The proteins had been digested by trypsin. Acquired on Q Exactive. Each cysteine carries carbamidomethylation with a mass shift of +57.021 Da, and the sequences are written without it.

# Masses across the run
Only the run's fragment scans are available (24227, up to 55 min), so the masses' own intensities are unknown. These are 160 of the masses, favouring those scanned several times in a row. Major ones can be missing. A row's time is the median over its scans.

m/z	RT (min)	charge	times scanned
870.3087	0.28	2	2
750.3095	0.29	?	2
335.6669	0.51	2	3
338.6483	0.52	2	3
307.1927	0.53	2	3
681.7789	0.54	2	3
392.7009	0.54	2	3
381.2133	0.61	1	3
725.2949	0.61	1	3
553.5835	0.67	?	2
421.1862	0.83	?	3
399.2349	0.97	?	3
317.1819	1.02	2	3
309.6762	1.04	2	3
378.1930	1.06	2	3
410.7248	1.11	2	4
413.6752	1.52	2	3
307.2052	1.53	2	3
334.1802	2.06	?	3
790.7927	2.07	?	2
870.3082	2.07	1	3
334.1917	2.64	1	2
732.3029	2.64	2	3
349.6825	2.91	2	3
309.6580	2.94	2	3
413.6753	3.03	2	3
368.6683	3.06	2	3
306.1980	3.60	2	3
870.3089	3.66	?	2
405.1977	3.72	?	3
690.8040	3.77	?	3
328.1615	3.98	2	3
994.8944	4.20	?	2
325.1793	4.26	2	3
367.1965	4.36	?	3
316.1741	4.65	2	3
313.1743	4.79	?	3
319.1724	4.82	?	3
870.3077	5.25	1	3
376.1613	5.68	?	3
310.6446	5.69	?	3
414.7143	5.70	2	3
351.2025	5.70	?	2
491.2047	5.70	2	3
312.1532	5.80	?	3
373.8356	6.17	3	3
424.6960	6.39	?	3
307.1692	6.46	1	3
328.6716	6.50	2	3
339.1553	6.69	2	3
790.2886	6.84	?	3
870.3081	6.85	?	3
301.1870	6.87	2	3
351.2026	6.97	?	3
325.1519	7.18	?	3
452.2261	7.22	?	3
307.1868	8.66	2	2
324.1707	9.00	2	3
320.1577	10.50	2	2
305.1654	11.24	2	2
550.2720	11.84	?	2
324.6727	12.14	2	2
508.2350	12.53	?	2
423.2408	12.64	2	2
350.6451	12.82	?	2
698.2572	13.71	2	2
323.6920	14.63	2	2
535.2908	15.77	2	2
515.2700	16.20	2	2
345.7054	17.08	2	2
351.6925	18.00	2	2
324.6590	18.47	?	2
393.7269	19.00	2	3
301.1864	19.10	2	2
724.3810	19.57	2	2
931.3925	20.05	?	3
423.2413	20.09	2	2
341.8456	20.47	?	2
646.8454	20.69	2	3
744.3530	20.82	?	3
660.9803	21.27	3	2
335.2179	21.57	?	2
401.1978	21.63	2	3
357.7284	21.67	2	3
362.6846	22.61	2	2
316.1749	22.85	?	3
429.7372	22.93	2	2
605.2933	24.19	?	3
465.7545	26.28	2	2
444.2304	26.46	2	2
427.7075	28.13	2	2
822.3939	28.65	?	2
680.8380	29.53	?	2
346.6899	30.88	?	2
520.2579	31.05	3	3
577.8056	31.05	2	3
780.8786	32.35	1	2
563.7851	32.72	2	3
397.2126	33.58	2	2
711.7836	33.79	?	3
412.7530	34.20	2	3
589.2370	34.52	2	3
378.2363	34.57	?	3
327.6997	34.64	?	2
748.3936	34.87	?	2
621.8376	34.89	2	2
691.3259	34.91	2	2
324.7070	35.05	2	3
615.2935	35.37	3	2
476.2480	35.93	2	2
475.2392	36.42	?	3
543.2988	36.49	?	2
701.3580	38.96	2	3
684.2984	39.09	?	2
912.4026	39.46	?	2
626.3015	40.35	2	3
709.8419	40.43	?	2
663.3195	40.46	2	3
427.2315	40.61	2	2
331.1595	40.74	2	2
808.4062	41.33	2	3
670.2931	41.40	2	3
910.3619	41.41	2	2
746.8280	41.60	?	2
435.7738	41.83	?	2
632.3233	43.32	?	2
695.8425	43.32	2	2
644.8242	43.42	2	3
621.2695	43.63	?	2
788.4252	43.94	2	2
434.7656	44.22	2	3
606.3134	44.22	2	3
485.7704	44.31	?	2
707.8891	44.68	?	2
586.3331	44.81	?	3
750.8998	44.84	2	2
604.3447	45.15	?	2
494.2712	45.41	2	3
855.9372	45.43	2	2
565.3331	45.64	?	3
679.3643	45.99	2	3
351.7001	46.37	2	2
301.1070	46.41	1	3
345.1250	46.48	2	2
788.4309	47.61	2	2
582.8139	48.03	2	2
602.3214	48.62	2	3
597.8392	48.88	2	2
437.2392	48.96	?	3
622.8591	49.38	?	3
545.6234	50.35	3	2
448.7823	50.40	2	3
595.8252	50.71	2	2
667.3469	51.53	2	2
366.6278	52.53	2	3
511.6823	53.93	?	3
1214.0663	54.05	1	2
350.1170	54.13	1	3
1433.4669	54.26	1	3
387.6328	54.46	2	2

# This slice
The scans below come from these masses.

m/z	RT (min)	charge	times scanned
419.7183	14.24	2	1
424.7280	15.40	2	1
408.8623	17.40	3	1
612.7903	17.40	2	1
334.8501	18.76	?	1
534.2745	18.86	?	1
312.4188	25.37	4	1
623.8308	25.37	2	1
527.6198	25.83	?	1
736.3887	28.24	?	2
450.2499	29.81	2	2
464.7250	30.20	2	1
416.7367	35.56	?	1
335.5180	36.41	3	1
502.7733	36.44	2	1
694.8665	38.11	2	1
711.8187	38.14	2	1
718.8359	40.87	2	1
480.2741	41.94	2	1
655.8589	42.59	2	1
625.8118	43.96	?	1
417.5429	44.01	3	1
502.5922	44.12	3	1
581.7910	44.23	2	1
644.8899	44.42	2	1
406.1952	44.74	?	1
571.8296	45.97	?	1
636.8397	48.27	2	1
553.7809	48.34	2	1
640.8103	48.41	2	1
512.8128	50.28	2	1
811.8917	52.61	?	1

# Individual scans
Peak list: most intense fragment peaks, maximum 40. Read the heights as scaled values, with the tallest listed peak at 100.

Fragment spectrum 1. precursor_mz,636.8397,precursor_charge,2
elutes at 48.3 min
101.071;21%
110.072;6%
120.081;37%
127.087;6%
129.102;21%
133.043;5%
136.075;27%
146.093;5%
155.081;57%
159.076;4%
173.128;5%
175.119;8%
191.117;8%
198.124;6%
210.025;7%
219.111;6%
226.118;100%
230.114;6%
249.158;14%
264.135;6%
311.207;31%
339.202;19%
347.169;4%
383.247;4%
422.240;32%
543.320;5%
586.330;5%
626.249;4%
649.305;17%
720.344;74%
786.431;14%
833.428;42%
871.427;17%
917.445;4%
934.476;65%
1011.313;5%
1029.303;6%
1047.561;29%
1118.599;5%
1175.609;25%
Ranking:
  PGALTIATNMAGR: confident, 99%
Matched peaks: a2 at 127.087; b2 at 155.081; y1 at 175.119; a3 at 198.124; b3 at 226.118; a4 at 311.207; b4 at 339.202; b5-H2O at 422.240; y6 at 649.305; y7 at 720.344; y8 at 833.428; y9-NH3 at 917.445; y9 at 934.476; y10 at 1047.561; y11 at 1118.599; y12 at 1175.609

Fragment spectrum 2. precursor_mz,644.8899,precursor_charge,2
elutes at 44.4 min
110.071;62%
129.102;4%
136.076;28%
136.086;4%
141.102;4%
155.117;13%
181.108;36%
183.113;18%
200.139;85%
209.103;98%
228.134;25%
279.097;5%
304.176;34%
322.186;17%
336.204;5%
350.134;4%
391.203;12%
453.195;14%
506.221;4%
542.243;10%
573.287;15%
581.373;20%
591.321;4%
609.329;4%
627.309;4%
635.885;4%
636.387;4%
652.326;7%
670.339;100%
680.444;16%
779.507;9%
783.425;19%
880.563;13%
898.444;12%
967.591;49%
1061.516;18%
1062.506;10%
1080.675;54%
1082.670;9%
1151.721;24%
Ranking:
  HAISTVVPVRPI: confident, 99%
Matched peaks: Imm-H at 110.071; a2 at 181.108; b2 at 209.103; b3-H2O at 304.176; b3 at 322.186; b4-H2O at 391.203; y5 at 581.373; b6-H2O at 591.321; b6 at 609.329; parent-H2O++ at 635.885; parent-H2O++ isotope at 636.387; y6 at 680.444; y7 at 779.507; y8 at 880.563; y9 at 967.591; y10 at 1080.675; y11 at 1151.721

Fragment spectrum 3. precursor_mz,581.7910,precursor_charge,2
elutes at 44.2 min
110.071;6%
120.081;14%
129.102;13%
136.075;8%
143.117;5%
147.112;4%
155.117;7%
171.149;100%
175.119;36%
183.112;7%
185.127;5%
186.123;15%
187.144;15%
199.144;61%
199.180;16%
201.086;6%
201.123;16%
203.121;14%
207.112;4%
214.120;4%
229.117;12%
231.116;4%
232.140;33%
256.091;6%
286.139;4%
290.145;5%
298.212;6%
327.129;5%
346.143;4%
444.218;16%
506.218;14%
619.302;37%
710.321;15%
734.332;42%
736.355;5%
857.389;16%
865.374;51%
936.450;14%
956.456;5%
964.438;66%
Ranking:
  VVVMDLSEDR: confident, 99%
Matched peaks: a2 at 171.149; y1 at 175.119; internal LS-H2O at 183.112; b2 at 199.144; internal LS at 201.123; internal VM-CO at 203.121; internal DL at 229.117; internal VM at 231.116; y2 at 290.145; b3 at 298.212; internal VMD at 346.143; y4 at 506.218; y5 at 619.302; y6 at 734.332; y7 at 865.374; y8 at 964.438

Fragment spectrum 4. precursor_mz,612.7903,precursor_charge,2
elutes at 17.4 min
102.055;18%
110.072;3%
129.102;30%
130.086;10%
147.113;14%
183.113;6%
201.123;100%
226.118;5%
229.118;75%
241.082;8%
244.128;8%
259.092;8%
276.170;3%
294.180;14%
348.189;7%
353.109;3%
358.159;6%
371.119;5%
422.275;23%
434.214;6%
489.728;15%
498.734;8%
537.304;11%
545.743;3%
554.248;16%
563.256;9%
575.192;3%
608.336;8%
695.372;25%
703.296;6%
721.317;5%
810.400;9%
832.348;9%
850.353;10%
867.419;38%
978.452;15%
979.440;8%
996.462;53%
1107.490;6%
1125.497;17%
Ranking:
  VEEGDSADKFK: confident, 99%
Matched peaks: Imm-E at 102.055; y1-H2O at 129.102; y1-NH3 at 130.086; y1 at 147.113; a2 at 201.123; b2 at 229.118; internal EE-H2O at 241.082; internal DK at 244.128; internal EE at 259.092; y2-H2O at 276.170; y2 at 294.180; y6++ at 348.189; b3 at 358.159; y3 at 422.275; y8++ at 434.214; y9-H2O++ at 489.728; y9++ at 498.734; y4 at 537.304; y10-H2O++ at 554.248; y10++ at 563.256; y5 at 608.336; y6 at 695.372; y7 at 810.400; y8 at 867.419; y9-H2O at 978.452; y9-NH3 at 979.440; y9 at 996.462; y10-H2O at 1107.490; y10 at 1125.497

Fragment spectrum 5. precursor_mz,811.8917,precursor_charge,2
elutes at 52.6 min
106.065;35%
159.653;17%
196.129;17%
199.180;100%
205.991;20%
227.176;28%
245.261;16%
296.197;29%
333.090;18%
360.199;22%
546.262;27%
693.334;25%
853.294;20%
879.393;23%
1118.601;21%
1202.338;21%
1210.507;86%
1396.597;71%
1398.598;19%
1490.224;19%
Ranking:
  IISVTDDWFADANR: probable, 90%
Matched peaks: a2 at 199.180; b2 at 227.176; b3-H2O at 296.197; y3 at 360.199; y5 at 546.262; y6 at 693.334; y7 at 879.393; y10 at 1210.507; y12 at 1396.597

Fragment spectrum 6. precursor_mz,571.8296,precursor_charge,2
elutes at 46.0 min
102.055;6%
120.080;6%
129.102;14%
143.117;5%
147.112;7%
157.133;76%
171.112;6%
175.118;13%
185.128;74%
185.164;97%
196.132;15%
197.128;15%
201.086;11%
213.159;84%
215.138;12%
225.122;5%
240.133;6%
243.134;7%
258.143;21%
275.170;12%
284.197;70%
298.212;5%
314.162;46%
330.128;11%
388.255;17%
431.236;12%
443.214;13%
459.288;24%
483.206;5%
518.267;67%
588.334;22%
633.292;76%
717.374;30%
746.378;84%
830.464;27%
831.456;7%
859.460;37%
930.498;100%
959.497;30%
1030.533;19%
Ranking:
  LVALLDSGQAR: confident, 99%
Matched peaks: internal VA-CO at 143.117; internal VA at 171.112; y1 at 175.118; a2 at 185.164; b2 at 213.159; b3 at 284.197; internal ALL at 298.212; y4 at 431.236; y5 at 518.267; y6 at 633.292; y7 at 746.378; y8 at 859.460; y9 at 930.498
Probable second peptide in the scan: LAELEEALQK/2 at m/z 572.32, with y1 at 147.112; b2 at 185.128; y2 at 275.170; y3 at 388.255; y5 at 588.334; y6 at 717.374; y7 at 830.464; y8 at 959.497; y9 at 1030.533

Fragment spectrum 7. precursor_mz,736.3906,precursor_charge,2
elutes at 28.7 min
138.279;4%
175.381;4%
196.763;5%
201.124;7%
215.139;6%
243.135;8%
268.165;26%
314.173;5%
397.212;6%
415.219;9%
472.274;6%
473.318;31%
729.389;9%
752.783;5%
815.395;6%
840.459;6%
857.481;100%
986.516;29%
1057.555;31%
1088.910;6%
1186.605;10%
Ranking:
  ATLEAEPATDGLRK: probable, 90%
Matched peaks: internal TL at 215.139; internal LE at 243.135; b3-H2O at 268.165; b4-H2O at 397.212; b4 at 415.219; y4 at 473.318; y8-NH3 at 840.459; y8 at 857.481; y9 at 986.516; y10 at 1057.555; y11 at 1186.605

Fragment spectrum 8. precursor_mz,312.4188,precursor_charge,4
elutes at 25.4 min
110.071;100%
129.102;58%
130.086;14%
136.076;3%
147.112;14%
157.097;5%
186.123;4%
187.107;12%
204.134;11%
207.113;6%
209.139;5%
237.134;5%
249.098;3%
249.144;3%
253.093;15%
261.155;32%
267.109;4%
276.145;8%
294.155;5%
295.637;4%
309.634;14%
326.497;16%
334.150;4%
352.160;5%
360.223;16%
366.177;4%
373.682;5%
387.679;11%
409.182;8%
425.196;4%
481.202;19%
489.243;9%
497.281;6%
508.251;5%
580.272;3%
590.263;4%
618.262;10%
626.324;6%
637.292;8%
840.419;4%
Ranking:
  LGVHDVEHVGGK: confident, 99%
Matched peaks: Imm-H at 110.071; y1-H2O at 129.102; y1-NH3 at 130.086; y1 at 147.112; internal GV at 157.097; y2-H2O at 186.123; y2-NH3 at 187.107; y2 at 204.134; internal VH-CO at 209.139; internal VH at 237.134; internal EH-H2O at 249.098; y5++ at 249.144; internal HD at 253.093; y3 at 261.155; internal EH at 267.109; internal GVH at 294.155; y9+++ at 326.497; internal VHD at 352.160; y4 at 360.223; internal VEH at 366.177; internal GVHD at 409.182; internal HDVE at 481.202; y9++ at 489.243; y5 at 497.281; y6 at 626.324; y8 at 840.419

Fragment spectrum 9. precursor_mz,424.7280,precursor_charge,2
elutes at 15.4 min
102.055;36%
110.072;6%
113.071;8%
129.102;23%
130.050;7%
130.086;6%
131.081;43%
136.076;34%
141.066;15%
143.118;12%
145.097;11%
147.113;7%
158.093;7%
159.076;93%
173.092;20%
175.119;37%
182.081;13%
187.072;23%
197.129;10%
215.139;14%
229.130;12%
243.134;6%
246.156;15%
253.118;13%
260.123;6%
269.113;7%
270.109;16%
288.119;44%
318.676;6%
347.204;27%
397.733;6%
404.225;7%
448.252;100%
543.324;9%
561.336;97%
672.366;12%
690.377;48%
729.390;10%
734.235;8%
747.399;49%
Ranking:
  TGELTTAR: confident, 99%
Matched peaks: Imm-E at 102.055; a2 at 131.081; b2-H2O at 141.066; internal TA-CO at 145.097; y1-NH3 at 158.093; b2 at 159.076; internal TA at 173.092; y1 at 175.119; internal GE at 187.072; internal LT-H2O at 197.129; internal LT at 215.139; y2-NH3 at 229.130; internal EL at 243.134; y2 at 246.156; a3 at 260.123; b3-H2O at 270.109; b3 at 288.119; y3 at 347.204; y4 at 448.252; y5-H2O at 543.324; y5 at 561.336; y6-H2O at 672.366; y6 at 690.377; y7-H2O at 729.390; y7 at 747.399

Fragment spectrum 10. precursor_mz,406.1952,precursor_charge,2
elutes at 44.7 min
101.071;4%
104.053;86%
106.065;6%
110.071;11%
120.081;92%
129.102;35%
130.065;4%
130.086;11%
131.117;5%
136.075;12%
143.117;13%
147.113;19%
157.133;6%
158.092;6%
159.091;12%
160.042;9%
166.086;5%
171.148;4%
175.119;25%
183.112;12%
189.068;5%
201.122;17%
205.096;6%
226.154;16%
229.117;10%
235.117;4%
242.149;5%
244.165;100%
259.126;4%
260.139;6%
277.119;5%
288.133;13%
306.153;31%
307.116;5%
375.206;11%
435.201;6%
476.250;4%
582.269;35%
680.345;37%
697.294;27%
Ranking:
  MGFTMPK: confident, 99%
Matched peaks: Imm-M at 104.053; Imm-F at 120.081; y1-H2O at 129.102; y1-NH3 at 130.086; y1 at 147.113; b2 at 189.068; internal GF at 205.096; y2-H2O at 226.154; y2 at 244.165; y3 at 375.206; y4 at 476.250; y6 at 680.345

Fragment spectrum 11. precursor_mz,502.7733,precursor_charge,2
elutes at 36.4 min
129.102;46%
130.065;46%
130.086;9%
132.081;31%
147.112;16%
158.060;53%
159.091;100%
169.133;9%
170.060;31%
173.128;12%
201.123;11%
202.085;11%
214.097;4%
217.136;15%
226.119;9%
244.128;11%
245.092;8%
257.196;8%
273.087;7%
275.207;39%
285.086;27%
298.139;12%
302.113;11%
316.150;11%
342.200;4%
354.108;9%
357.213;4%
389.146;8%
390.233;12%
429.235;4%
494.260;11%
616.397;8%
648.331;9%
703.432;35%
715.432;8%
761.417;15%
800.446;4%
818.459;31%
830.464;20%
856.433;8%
Ranking:
  WDSLLDKK: confident, 99%
Matched peaks: y1-H2O at 129.102; y1-NH3 at 130.086; y1 at 147.112; Imm-W at 159.091; y2-H2O at 257.196; y2 at 275.207; internal DSL-H2O at 298.139; b2 at 302.113; internal DSL at 316.150; internal LLD at 342.200; internal LDK at 357.213; b3 at 389.146; y3 at 390.233; internal DSLL at 429.235; parent-NH3++ at 494.260; y5 at 616.397; y6 at 703.432; y7-H2O at 800.446; y7 at 818.459

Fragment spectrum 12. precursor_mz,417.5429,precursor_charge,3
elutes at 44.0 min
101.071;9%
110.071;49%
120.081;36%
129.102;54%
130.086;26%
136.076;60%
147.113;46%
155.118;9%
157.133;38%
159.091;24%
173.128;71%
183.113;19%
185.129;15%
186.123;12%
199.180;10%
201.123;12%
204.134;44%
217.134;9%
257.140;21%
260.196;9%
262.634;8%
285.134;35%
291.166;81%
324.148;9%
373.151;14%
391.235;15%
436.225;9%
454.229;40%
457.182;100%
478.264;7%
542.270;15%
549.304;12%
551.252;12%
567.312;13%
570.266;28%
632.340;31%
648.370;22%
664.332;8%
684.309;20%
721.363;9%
Ranking:
  HFGDLNLYSGK: confident, 99%
Matched peaks: Imm-H at 110.071; Imm-F at 120.081; y1-H2O at 129.102; y1-NH3 at 130.086; Imm-Y at 136.076; y1 at 147.113; y2-H2O at 186.123; y2 at 204.134; a2 at 257.140; b2 at 285.134; y3 at 291.166; b3-H2O at 324.148; y4 at 454.229; b4 at 457.182; a5 at 542.270; y5-H2O at 549.304; y5 at 567.312; b5 at 570.266; y6-NH3 at 664.332; b6 at 684.309

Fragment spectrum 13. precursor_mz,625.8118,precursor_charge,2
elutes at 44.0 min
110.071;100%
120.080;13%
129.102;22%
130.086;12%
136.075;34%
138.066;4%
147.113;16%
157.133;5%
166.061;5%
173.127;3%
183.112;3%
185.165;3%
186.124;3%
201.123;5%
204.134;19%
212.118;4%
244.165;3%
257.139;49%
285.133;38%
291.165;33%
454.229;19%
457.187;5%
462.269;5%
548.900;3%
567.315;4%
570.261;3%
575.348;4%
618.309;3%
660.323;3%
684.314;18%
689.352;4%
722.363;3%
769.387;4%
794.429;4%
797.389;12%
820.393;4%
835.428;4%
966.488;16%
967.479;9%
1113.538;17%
The same neutral mass as scan 12, at another charge and at about the same time. The peaks in common include scan 12's b4, b5, b6, y1, y2, y3, y4 and y5.
Ranking:
  HFGDLNLYSGK: confident, 99%
Matched peaks: Imm-H at 110.071; Imm-F at 120.080; y1-H2O at 129.102; y1-NH3 at 130.086; Imm-Y at 136.075; y1 at 147.113; y2-H2O at 186.124; y2 at 204.134; a2 at 257.139; b2 at 285.133; y3 at 291.165; y4 at 454.229; b4 at 457.187; y5 at 567.315; b5 at 570.261; b6 at 684.314; y7 at 794.429; b7 at 797.389; y9 at 966.488; y10 at 1113.538

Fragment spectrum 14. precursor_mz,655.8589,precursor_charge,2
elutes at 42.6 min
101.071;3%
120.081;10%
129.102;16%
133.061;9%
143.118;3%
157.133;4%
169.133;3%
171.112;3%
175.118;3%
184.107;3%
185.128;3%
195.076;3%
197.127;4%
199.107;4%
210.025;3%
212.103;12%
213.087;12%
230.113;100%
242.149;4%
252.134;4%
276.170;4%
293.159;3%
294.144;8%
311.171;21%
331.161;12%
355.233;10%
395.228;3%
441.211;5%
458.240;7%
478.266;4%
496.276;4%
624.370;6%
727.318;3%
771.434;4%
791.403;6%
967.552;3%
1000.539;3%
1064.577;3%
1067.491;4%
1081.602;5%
Ranking:
  NPVFKPSPITPN: confident, 99%
Matched peaks: Imm-F at 120.081; y1 at 133.061; internal PV-CO at 169.133; internal TP-CO at 171.112; a2 at 184.107; b2-NH3 at 195.076; internal PV at 197.127; internal TP at 199.107; b2 at 212.103; y2-NH3 at 213.087; y2 at 230.113; internal FK at 276.170; b3-H2O at 293.159; b3-NH3 at 294.144; b3 at 311.171; y3 at 331.161; internal PSPI at 395.228; b4-NH3 at 441.211; b4 at 458.240; internal PSPIT at 496.276; y9 at 1000.539; b10-NH3 at 1064.577; b10 at 1081.602

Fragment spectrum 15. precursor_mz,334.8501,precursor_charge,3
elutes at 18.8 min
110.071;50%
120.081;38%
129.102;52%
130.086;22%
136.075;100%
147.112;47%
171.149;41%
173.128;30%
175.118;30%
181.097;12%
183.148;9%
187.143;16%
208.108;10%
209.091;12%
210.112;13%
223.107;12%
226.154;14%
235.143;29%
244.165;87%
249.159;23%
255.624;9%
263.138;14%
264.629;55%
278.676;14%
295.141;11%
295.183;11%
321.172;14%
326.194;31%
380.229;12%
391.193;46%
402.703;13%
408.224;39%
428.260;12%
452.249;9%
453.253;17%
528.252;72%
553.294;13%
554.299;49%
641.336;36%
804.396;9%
Ranking:
  VVYLHSER: confident, 99%
Matched peaks: Imm-H at 110.071; Imm-Y at 136.075; a2 at 171.149; y1 at 175.118; internal VY-CO at 235.143; y4-H2O++ at 255.624; internal VY at 263.138; y4++ at 264.629; y5++ at 321.172; y3 at 391.193; y6++ at 402.703; y4 at 528.252; y5 at 641.336; y6 at 804.396

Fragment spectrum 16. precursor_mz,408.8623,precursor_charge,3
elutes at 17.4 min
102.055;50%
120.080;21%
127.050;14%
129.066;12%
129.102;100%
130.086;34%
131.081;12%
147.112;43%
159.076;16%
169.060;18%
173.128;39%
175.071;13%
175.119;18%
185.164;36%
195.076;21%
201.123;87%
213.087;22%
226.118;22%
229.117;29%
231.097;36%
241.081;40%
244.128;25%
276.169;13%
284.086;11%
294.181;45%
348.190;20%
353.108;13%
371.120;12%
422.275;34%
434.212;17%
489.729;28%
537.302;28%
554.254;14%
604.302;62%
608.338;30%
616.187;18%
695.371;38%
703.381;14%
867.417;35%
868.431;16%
The same neutral mass as scan 4, in a different charge state and at about the same time. Shared peaks include scan 4's y2, y3, y4, y5, y6, y6++, y8 and y8++.
Ranking:
  VEEGDSADKFK: confident, 99%
Matched peaks: Imm-E at 102.055; Imm-F at 120.080; y1-H2O at 129.102; y1-NH3 at 130.086; internal SA-CO at 131.081; y1 at 147.112; internal SA at 159.076; a2 at 201.123; b2 at 229.117; internal DK at 244.128; y2-H2O at 276.169; y2 at 294.181; y6++ at 348.190; y3 at 422.275; y8++ at 434.212; y9-H2O++ at 489.729; y4 at 537.302; y10-H2O++ at 554.254; y5 at 608.338; y6 at 695.371; y8 at 867.417

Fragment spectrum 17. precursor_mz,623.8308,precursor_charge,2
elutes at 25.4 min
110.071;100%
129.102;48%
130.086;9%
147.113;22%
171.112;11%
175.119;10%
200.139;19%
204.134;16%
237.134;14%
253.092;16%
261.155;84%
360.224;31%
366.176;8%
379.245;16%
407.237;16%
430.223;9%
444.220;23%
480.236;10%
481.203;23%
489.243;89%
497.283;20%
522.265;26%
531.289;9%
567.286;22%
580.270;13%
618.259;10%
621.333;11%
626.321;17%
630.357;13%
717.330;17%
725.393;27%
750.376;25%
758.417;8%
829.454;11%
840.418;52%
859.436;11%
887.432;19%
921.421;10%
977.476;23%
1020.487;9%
The same neutral mass as scan 8, in a different charge state and at about the same time. Shared peaks include scan 8's y1, y2, y3, y4, y5, y6, y8 and y9++.
Ranking:
  LGVHDVEHVGGK: confident, 99%
Matched peaks: Imm-H at 110.071; y1-H2O at 129.102; y1-NH3 at 130.086; y1 at 147.113; b2 at 171.112; y2 at 204.134; internal VH at 237.134; internal HD at 253.092; y3 at 261.155; y4 at 360.224; internal VEH at 366.176; a4 at 379.245; b4 at 407.237; b8++ at 444.220; y9-H2O++ at 480.236; internal HDVE at 481.203; y9++ at 489.243; y5 at 497.283; b5 at 522.265; y11++ at 567.286; b6 at 621.333; y6 at 626.321; y7 at 725.393; b7 at 750.376; y8 at 840.418; a8 at 859.436; b8 at 887.432; y9 at 977.476

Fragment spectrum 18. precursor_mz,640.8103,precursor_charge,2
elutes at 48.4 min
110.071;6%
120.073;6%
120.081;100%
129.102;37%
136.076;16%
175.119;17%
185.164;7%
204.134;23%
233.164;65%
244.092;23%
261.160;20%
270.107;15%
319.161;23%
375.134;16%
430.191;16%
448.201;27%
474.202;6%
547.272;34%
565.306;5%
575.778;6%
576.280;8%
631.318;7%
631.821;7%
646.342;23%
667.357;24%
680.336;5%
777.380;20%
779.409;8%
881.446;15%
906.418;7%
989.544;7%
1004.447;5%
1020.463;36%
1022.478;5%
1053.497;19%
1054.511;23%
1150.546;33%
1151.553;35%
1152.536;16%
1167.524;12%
Ranking:
  LFNEMVVEN[Deamidated]GK: confident, 99%
Matched peaks: Imm-F at 120.081; y1-H2O at 129.102; y2 at 204.134; a2 at 233.164; internal NE at 244.092; b2 at 261.160; y3 at 319.161; internal NEM at 375.134; y4-H2O at 430.191; y4 at 448.201; internal NEMV at 474.202; y5 at 547.272; y6 at 646.342; y7 at 777.380; y8 at 906.418; y9 at 1020.463; y10 at 1167.524

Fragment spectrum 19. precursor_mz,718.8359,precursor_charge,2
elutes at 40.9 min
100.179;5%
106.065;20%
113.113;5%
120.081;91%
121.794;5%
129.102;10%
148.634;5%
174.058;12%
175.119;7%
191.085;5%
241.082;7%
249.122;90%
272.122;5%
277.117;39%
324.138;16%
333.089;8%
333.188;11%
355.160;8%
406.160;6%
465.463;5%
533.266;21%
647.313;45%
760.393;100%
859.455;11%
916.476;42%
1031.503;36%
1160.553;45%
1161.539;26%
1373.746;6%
Ranking:
  FEEDGVLNAETGR: confident, 99%
Matched peaks: Imm-F at 120.081; y1 at 175.119; a2 at 249.122; internal DGV at 272.122; b2 at 277.117; y3 at 333.188; b3 at 406.160; y5 at 533.266; y6 at 647.313; y7 at 760.393; y8 at 859.455; y9 at 916.476; y10 at 1031.503; y11 at 1160.553

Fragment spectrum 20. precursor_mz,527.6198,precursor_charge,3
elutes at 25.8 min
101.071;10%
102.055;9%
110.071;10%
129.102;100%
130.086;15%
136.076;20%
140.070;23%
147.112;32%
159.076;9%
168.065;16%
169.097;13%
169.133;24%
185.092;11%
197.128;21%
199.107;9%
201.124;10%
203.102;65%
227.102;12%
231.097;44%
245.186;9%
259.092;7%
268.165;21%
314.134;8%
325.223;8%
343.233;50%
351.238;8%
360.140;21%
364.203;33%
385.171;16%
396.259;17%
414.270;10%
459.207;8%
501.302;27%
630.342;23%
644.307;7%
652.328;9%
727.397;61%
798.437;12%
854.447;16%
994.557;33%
Ranking:
  TEEVKPVAPESAPVK: confident, 99%
Matched peaks: Imm-E at 102.055; y1-H2O at 129.102; y1-NH3 at 130.086; y1 at 147.112; internal SA at 159.076; internal AP at 169.097; internal PV-CO at 169.133; internal PV at 197.128; internal PE-CO at 199.107; a2 at 203.102; internal PE at 227.102; b2 at 231.097; internal EE at 259.092; internal PVA at 268.165; internal PES at 314.134; y3-H2O at 325.223; y3 at 343.233; b3 at 360.140; y7++ at 364.203; internal APES at 385.171; y4-H2O at 396.259; y4 at 414.270; b4 at 459.207; y5 at 501.302; y6 at 630.342; y7 at 727.397; y8 at 798.437; y10 at 994.557

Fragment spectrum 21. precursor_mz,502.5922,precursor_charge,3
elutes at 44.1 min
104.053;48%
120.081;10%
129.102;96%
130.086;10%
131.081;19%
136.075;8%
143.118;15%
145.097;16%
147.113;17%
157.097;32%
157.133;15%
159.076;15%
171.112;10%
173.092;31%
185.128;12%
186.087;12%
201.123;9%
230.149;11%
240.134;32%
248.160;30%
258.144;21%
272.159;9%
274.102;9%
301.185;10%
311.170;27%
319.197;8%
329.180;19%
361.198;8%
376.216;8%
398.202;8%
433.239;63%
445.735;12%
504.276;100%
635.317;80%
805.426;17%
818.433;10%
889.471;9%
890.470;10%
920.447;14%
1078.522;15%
Ranking:
  GVTAVSADGLMAGGATK: confident, 99%
Matched peaks: Imm-M at 104.053; a2 at 129.102; y1-NH3 at 130.086; internal SA-CO at 131.081; internal AV-CO at 143.118; internal TA-CO at 145.097; y1 at 147.113; b2 at 157.097; internal SA at 159.076; internal AV at 171.112; internal TA at 173.092; internal AGG at 186.087; internal VT at 201.123; a3 at 230.149; b3-H2O at 240.134; y2 at 248.160; b3 at 258.144; internal VTA at 272.159; internal SAD at 274.102; y3-H2O at 301.185; b4-H2O at 311.170; y3 at 319.197; b4 at 329.180; y4 at 376.216; y5 at 433.239; y6 at 504.276; y7 at 635.317; y9 at 805.426; y10 at 920.447; y12 at 1078.522

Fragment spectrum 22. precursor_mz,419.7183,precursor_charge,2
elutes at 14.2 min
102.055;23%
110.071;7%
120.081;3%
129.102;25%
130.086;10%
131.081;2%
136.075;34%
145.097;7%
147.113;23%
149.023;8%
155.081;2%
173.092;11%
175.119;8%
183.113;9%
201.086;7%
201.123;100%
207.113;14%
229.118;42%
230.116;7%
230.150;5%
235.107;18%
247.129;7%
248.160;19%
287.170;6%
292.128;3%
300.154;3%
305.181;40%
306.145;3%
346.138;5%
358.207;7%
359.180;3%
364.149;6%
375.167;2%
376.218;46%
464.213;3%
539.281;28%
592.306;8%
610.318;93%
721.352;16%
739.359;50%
Ranking:
  VEAYAGTK: confident, 99%
Matched peaks: Imm-E at 102.055; y1-H2O at 129.102; y1-NH3 at 130.086; Imm-Y at 136.075; y1 at 147.113; internal EA-CO at 173.092; internal EA at 201.086; a2 at 201.123; internal AY-CO at 207.113; b2 at 229.118; y2-H2O at 230.150; internal AY at 235.107; y2 at 248.160; y3-H2O at 287.170; internal YAG at 292.128; b3 at 300.154; y3 at 305.181; internal AYA at 306.145; internal EAY-H2O at 346.138; y4-H2O at 358.207; internal EAY at 364.149; y4 at 376.218; y5 at 539.281; y6-H2O at 592.306; y6 at 610.318; y7-H2O at 721.352; y7 at 739.359

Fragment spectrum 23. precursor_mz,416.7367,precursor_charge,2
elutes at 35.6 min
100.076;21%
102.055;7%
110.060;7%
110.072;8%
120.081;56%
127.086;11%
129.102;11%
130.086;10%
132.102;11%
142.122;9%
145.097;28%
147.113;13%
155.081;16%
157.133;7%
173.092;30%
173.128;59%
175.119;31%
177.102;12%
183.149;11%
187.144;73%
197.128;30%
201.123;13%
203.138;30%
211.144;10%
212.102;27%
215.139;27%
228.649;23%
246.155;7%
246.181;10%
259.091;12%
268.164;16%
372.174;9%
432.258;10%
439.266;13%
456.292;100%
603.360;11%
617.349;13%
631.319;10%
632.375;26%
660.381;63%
Ranking:
  ATGFPIAR: confident, 99%
Matched peaks: Imm-F at 120.081; a2 at 145.097; b2-H2O at 155.081; b2 at 173.092; y1 at 175.119; internal PI-CO at 183.149; internal PI at 211.144; b3-H2O at 212.102; y4++ at 228.649; y2 at 246.155; y4-NH3 at 439.266; y4 at 456.292; y5 at 603.360; y6 at 660.381

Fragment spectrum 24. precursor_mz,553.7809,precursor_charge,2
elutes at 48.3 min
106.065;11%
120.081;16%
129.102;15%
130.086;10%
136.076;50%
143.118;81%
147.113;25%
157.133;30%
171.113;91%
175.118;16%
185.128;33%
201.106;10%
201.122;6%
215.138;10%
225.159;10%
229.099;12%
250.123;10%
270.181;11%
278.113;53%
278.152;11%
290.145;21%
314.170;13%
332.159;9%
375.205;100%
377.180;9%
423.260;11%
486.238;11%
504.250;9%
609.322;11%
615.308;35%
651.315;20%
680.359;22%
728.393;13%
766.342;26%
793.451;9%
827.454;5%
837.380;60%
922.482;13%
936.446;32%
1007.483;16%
Ranking:
  VAVADFEPMK: confident, 99%
Matched peaks: Imm-F at 120.081; y1-H2O at 129.102; y1-NH3 at 130.086; a2 at 143.118; y1 at 147.113; b2 at 171.113; internal PM-CO at 201.106; internal PM at 229.099; b3 at 270.181; y2 at 278.152; y3 at 375.205; y4-H2O at 486.238; y4 at 504.250; y5 at 651.315; y6 at 766.342; y7 at 837.380; y8 at 936.446; y9 at 1007.483

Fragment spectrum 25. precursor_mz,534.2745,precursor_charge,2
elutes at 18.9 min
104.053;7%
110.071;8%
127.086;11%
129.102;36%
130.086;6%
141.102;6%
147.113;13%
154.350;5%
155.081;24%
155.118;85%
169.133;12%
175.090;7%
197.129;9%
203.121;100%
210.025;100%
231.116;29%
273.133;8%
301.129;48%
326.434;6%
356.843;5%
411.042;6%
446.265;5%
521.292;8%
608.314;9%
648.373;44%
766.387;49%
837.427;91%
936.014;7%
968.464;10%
Ranking:
  VMASASSSSLK: confident, 99%
Matched peaks: Imm-M at 104.053; y1-H2O at 129.102; y1-NH3 at 130.086; y1 at 147.113; a2 at 203.121; b2 at 231.116; y5 at 521.292; y6 at 608.314; y8 at 766.387; y9 at 837.427; y10 at 968.464

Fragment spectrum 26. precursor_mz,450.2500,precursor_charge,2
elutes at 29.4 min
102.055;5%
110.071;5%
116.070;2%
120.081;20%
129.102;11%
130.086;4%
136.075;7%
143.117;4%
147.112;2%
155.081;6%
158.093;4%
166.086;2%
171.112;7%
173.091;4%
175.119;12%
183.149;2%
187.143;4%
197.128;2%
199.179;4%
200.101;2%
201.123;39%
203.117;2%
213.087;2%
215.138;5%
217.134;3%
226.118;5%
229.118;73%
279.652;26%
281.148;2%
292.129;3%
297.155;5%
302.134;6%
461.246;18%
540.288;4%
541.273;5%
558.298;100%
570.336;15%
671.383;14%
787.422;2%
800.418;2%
Ranking:
  VEIPGAASR: probable, 95%
Matched peaks: Imm-E at 102.055; internal PG at 155.081; y1-NH3 at 158.093; y1 at 175.119; internal GAA at 200.101; a2 at 201.123; internal PGA at 226.118; b2 at 229.118; y6++ at 279.652; internal PGAA at 297.155; y5 at 461.246; y6-H2O at 540.288; y6-NH3 at 541.273; y6 at 558.298; y7 at 671.383; y8 at 800.418

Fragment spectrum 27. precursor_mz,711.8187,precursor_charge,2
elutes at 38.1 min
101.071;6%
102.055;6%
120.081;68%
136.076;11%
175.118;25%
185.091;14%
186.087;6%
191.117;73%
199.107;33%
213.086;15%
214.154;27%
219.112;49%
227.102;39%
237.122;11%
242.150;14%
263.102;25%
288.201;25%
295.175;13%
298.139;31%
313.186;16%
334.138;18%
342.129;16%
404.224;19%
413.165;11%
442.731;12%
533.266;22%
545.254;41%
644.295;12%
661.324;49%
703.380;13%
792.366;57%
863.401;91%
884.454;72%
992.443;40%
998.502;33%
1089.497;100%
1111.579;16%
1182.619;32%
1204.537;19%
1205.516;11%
Ranking:
  AFDPEAMQETQR: confident, 99%
Matched peaks: Imm-Q at 101.071; Imm-E at 102.055; Imm-F at 120.081; y1 at 175.118; internal DP-CO at 185.091; a2 at 191.117; internal PE-CO at 199.107; internal DP at 213.086; b2 at 219.112; internal PE at 227.102; internal FD at 263.102; internal PEA at 298.139; b3 at 334.138; internal DPE at 342.129; y3 at 404.224; internal DPEA at 413.165; y4 at 533.266; y9++ at 545.254; y5-NH3 at 644.295; y5 at 661.324; y6 at 792.366; y7 at 863.401; y8 at 992.443; y9 at 1089.497

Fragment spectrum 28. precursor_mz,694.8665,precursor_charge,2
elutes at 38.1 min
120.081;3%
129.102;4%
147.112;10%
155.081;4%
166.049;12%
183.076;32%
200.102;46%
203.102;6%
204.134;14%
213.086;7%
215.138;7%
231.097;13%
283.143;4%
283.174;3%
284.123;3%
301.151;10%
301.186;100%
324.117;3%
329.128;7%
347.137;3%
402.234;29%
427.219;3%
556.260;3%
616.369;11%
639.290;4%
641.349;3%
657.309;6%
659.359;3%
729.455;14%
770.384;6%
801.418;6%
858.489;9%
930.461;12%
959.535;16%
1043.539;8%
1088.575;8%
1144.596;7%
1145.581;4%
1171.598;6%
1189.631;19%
Ranking:
  AQTETELTLTPGK: confident, 99%
Matched peaks: y1-H2O at 129.102; y1 at 147.112; internal PG at 155.081; b2-NH3 at 183.076; b2 at 200.102; internal TE-CO at 203.102; y2 at 204.134; internal TE-H2O at 213.086; internal LT at 215.138; internal TE at 231.097; b3-H2O at 283.143; y3-H2O at 283.174; b3-NH3 at 284.123; b3 at 301.151; y3 at 301.186; y4 at 402.234; y6 at 616.369; y12++ at 659.359; y7 at 729.455; y8 at 858.489; y9 at 959.535; y10 at 1088.575; y11-H2O at 1171.598; y11 at 1189.631
Probable second peptide in the scan: NMTIEQQAAEVR/2 at m/z 695.34, with b3 at 347.137; y7 at 801.418; y8 at 930.461; y9 at 1043.539; y10 at 1144.596

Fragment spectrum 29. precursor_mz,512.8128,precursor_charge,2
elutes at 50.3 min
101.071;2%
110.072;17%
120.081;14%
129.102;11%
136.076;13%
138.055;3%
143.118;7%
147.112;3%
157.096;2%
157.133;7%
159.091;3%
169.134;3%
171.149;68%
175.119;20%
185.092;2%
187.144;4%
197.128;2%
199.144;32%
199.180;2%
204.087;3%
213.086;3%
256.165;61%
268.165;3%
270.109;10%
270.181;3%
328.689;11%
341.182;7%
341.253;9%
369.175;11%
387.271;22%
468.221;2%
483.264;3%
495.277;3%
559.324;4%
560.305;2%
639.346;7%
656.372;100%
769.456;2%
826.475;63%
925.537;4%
Ranking:
  VVGLPGDVIR: confident, 99%
Matched peaks: internal VG-CO at 129.102; internal VG at 157.096; a2 at 171.149; y1 at 175.119; b2 at 199.144; b3 at 256.165; internal GLP at 268.165; internal PGD at 270.109; internal VGL at 270.181; y6++ at 328.689; internal PGDV at 369.175; y3 at 387.271; y5 at 559.324; y6-NH3 at 639.346; y6 at 656.372; y7 at 769.456; y8 at 826.475; y9 at 925.537

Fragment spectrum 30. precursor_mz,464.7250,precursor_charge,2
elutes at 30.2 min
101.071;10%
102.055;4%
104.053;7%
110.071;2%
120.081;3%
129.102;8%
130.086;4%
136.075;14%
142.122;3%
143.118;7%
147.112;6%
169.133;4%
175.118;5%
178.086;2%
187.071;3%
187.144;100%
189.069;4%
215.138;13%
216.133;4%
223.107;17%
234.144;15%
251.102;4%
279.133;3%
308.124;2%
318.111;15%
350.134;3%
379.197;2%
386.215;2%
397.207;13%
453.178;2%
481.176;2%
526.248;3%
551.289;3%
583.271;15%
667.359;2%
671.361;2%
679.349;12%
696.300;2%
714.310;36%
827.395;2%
Ranking:
  TLMGEYSK: confident, 99%
Matched peaks: Imm-E at 102.055; Imm-M at 104.053; y1-H2O at 129.102; y1-NH3 at 130.086; Imm-Y at 136.075; y1 at 147.112; internal GE at 187.071; a2 at 187.144; internal MG at 189.069; b2 at 215.138; y2-H2O at 216.133; internal YS-CO at 223.107; y2 at 234.144; internal YS at 251.102; internal MGE at 318.111; internal GEY at 350.134; y3-H2O at 379.197; y3 at 397.207; internal MGEY at 481.176; y4 at 526.248; y5 at 583.271; y6-H2O at 696.300; y6 at 714.310; y7 at 827.395

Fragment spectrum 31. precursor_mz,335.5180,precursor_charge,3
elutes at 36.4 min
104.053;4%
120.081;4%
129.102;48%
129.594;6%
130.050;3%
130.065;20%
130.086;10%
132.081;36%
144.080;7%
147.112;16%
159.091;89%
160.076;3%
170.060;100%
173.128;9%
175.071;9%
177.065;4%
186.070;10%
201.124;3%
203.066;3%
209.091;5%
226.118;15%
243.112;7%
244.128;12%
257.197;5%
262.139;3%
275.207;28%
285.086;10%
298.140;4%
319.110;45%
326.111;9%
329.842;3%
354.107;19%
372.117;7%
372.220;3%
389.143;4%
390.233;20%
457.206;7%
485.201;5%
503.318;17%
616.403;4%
Same neutral mass as scan 11, at another charge and at about the same time. Shared peaks include that scan's b3, y1, y2, y3 and y5.
Ranking:
  WDSLLDKK: confident, 99%
Matched peaks: y1-H2O at 129.102; y2-NH3++ at 129.594; y1-NH3 at 130.086; y1 at 147.112; Imm-W at 159.091; y2-H2O at 257.197; y2 at 275.207; parent-NH3+++ at 329.842; y3-H2O at 372.220; b3 at 389.143; y3 at 390.233; y4 at 503.318; y5 at 616.403

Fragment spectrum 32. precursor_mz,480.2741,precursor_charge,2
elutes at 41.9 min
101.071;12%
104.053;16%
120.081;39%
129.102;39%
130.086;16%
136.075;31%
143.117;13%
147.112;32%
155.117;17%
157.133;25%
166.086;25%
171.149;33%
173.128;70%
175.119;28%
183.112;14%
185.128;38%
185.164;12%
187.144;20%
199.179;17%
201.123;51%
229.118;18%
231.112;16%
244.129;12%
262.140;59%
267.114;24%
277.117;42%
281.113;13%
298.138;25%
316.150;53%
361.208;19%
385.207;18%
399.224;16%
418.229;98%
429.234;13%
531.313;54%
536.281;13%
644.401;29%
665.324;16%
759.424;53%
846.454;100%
Ranking:
  LSDLIGVDK: confident, 99%
Matched peaks: y1-H2O at 129.102; y1-NH3 at 130.086; y1 at 147.112; a2 at 173.128; b2-H2O at 183.112; b2 at 201.123; internal DL at 229.118; y2-H2O at 244.129; y2 at 262.140; b3-H2O at 298.138; b3 at 316.150; y3 at 361.208; internal IGVD at 385.207; internal DLIG at 399.224; y4 at 418.229; b4 at 429.234; y5 at 531.313; y6 at 644.401; y7 at 759.424; y8 at 846.454

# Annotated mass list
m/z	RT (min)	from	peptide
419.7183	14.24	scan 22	VEAYAGTK
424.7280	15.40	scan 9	TGELTTAR
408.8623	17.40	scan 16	VEEGDSADKFK
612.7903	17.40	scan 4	VEEGDSADKFK
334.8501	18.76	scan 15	VVYLHSER
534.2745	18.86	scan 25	VMASASSSSLK
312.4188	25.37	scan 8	LGVHDVEHVGGK
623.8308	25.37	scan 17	LGVHDVEHVGGK
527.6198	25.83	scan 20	TEEVKPVAPESAPVK
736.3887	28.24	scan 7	ATLEAEPATDGLRK
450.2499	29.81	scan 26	VEIPGAASR
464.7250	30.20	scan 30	TLMGEYSK
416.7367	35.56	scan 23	ATGFPIAR
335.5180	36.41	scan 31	WDSLLDKK
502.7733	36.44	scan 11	WDSLLDKK
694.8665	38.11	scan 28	AQTETELTLTPGK
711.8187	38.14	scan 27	AFDPEAMQETQR
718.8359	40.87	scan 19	FEEDGVLNAETGR
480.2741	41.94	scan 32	LSDLIGVDK
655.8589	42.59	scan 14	NPVFKPSPITPN
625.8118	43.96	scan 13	HFGDLNLYSGK
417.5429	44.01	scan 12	HFGDLNLYSGK
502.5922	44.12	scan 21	GVTAVSADGLMAGGATK
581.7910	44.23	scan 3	VVVMDLSEDR
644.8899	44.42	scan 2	HAISTVVPVRPI
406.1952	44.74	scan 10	MGFTMPK
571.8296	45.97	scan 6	LVALLDSGQAR
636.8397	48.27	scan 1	PGALTIATNMAGR
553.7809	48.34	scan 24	VAVADFEPMK
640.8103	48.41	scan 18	LFNEMVVEN[Deamidated]GK
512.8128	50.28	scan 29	VVGLPGDVIR
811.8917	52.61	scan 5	IISVTDDWFADANR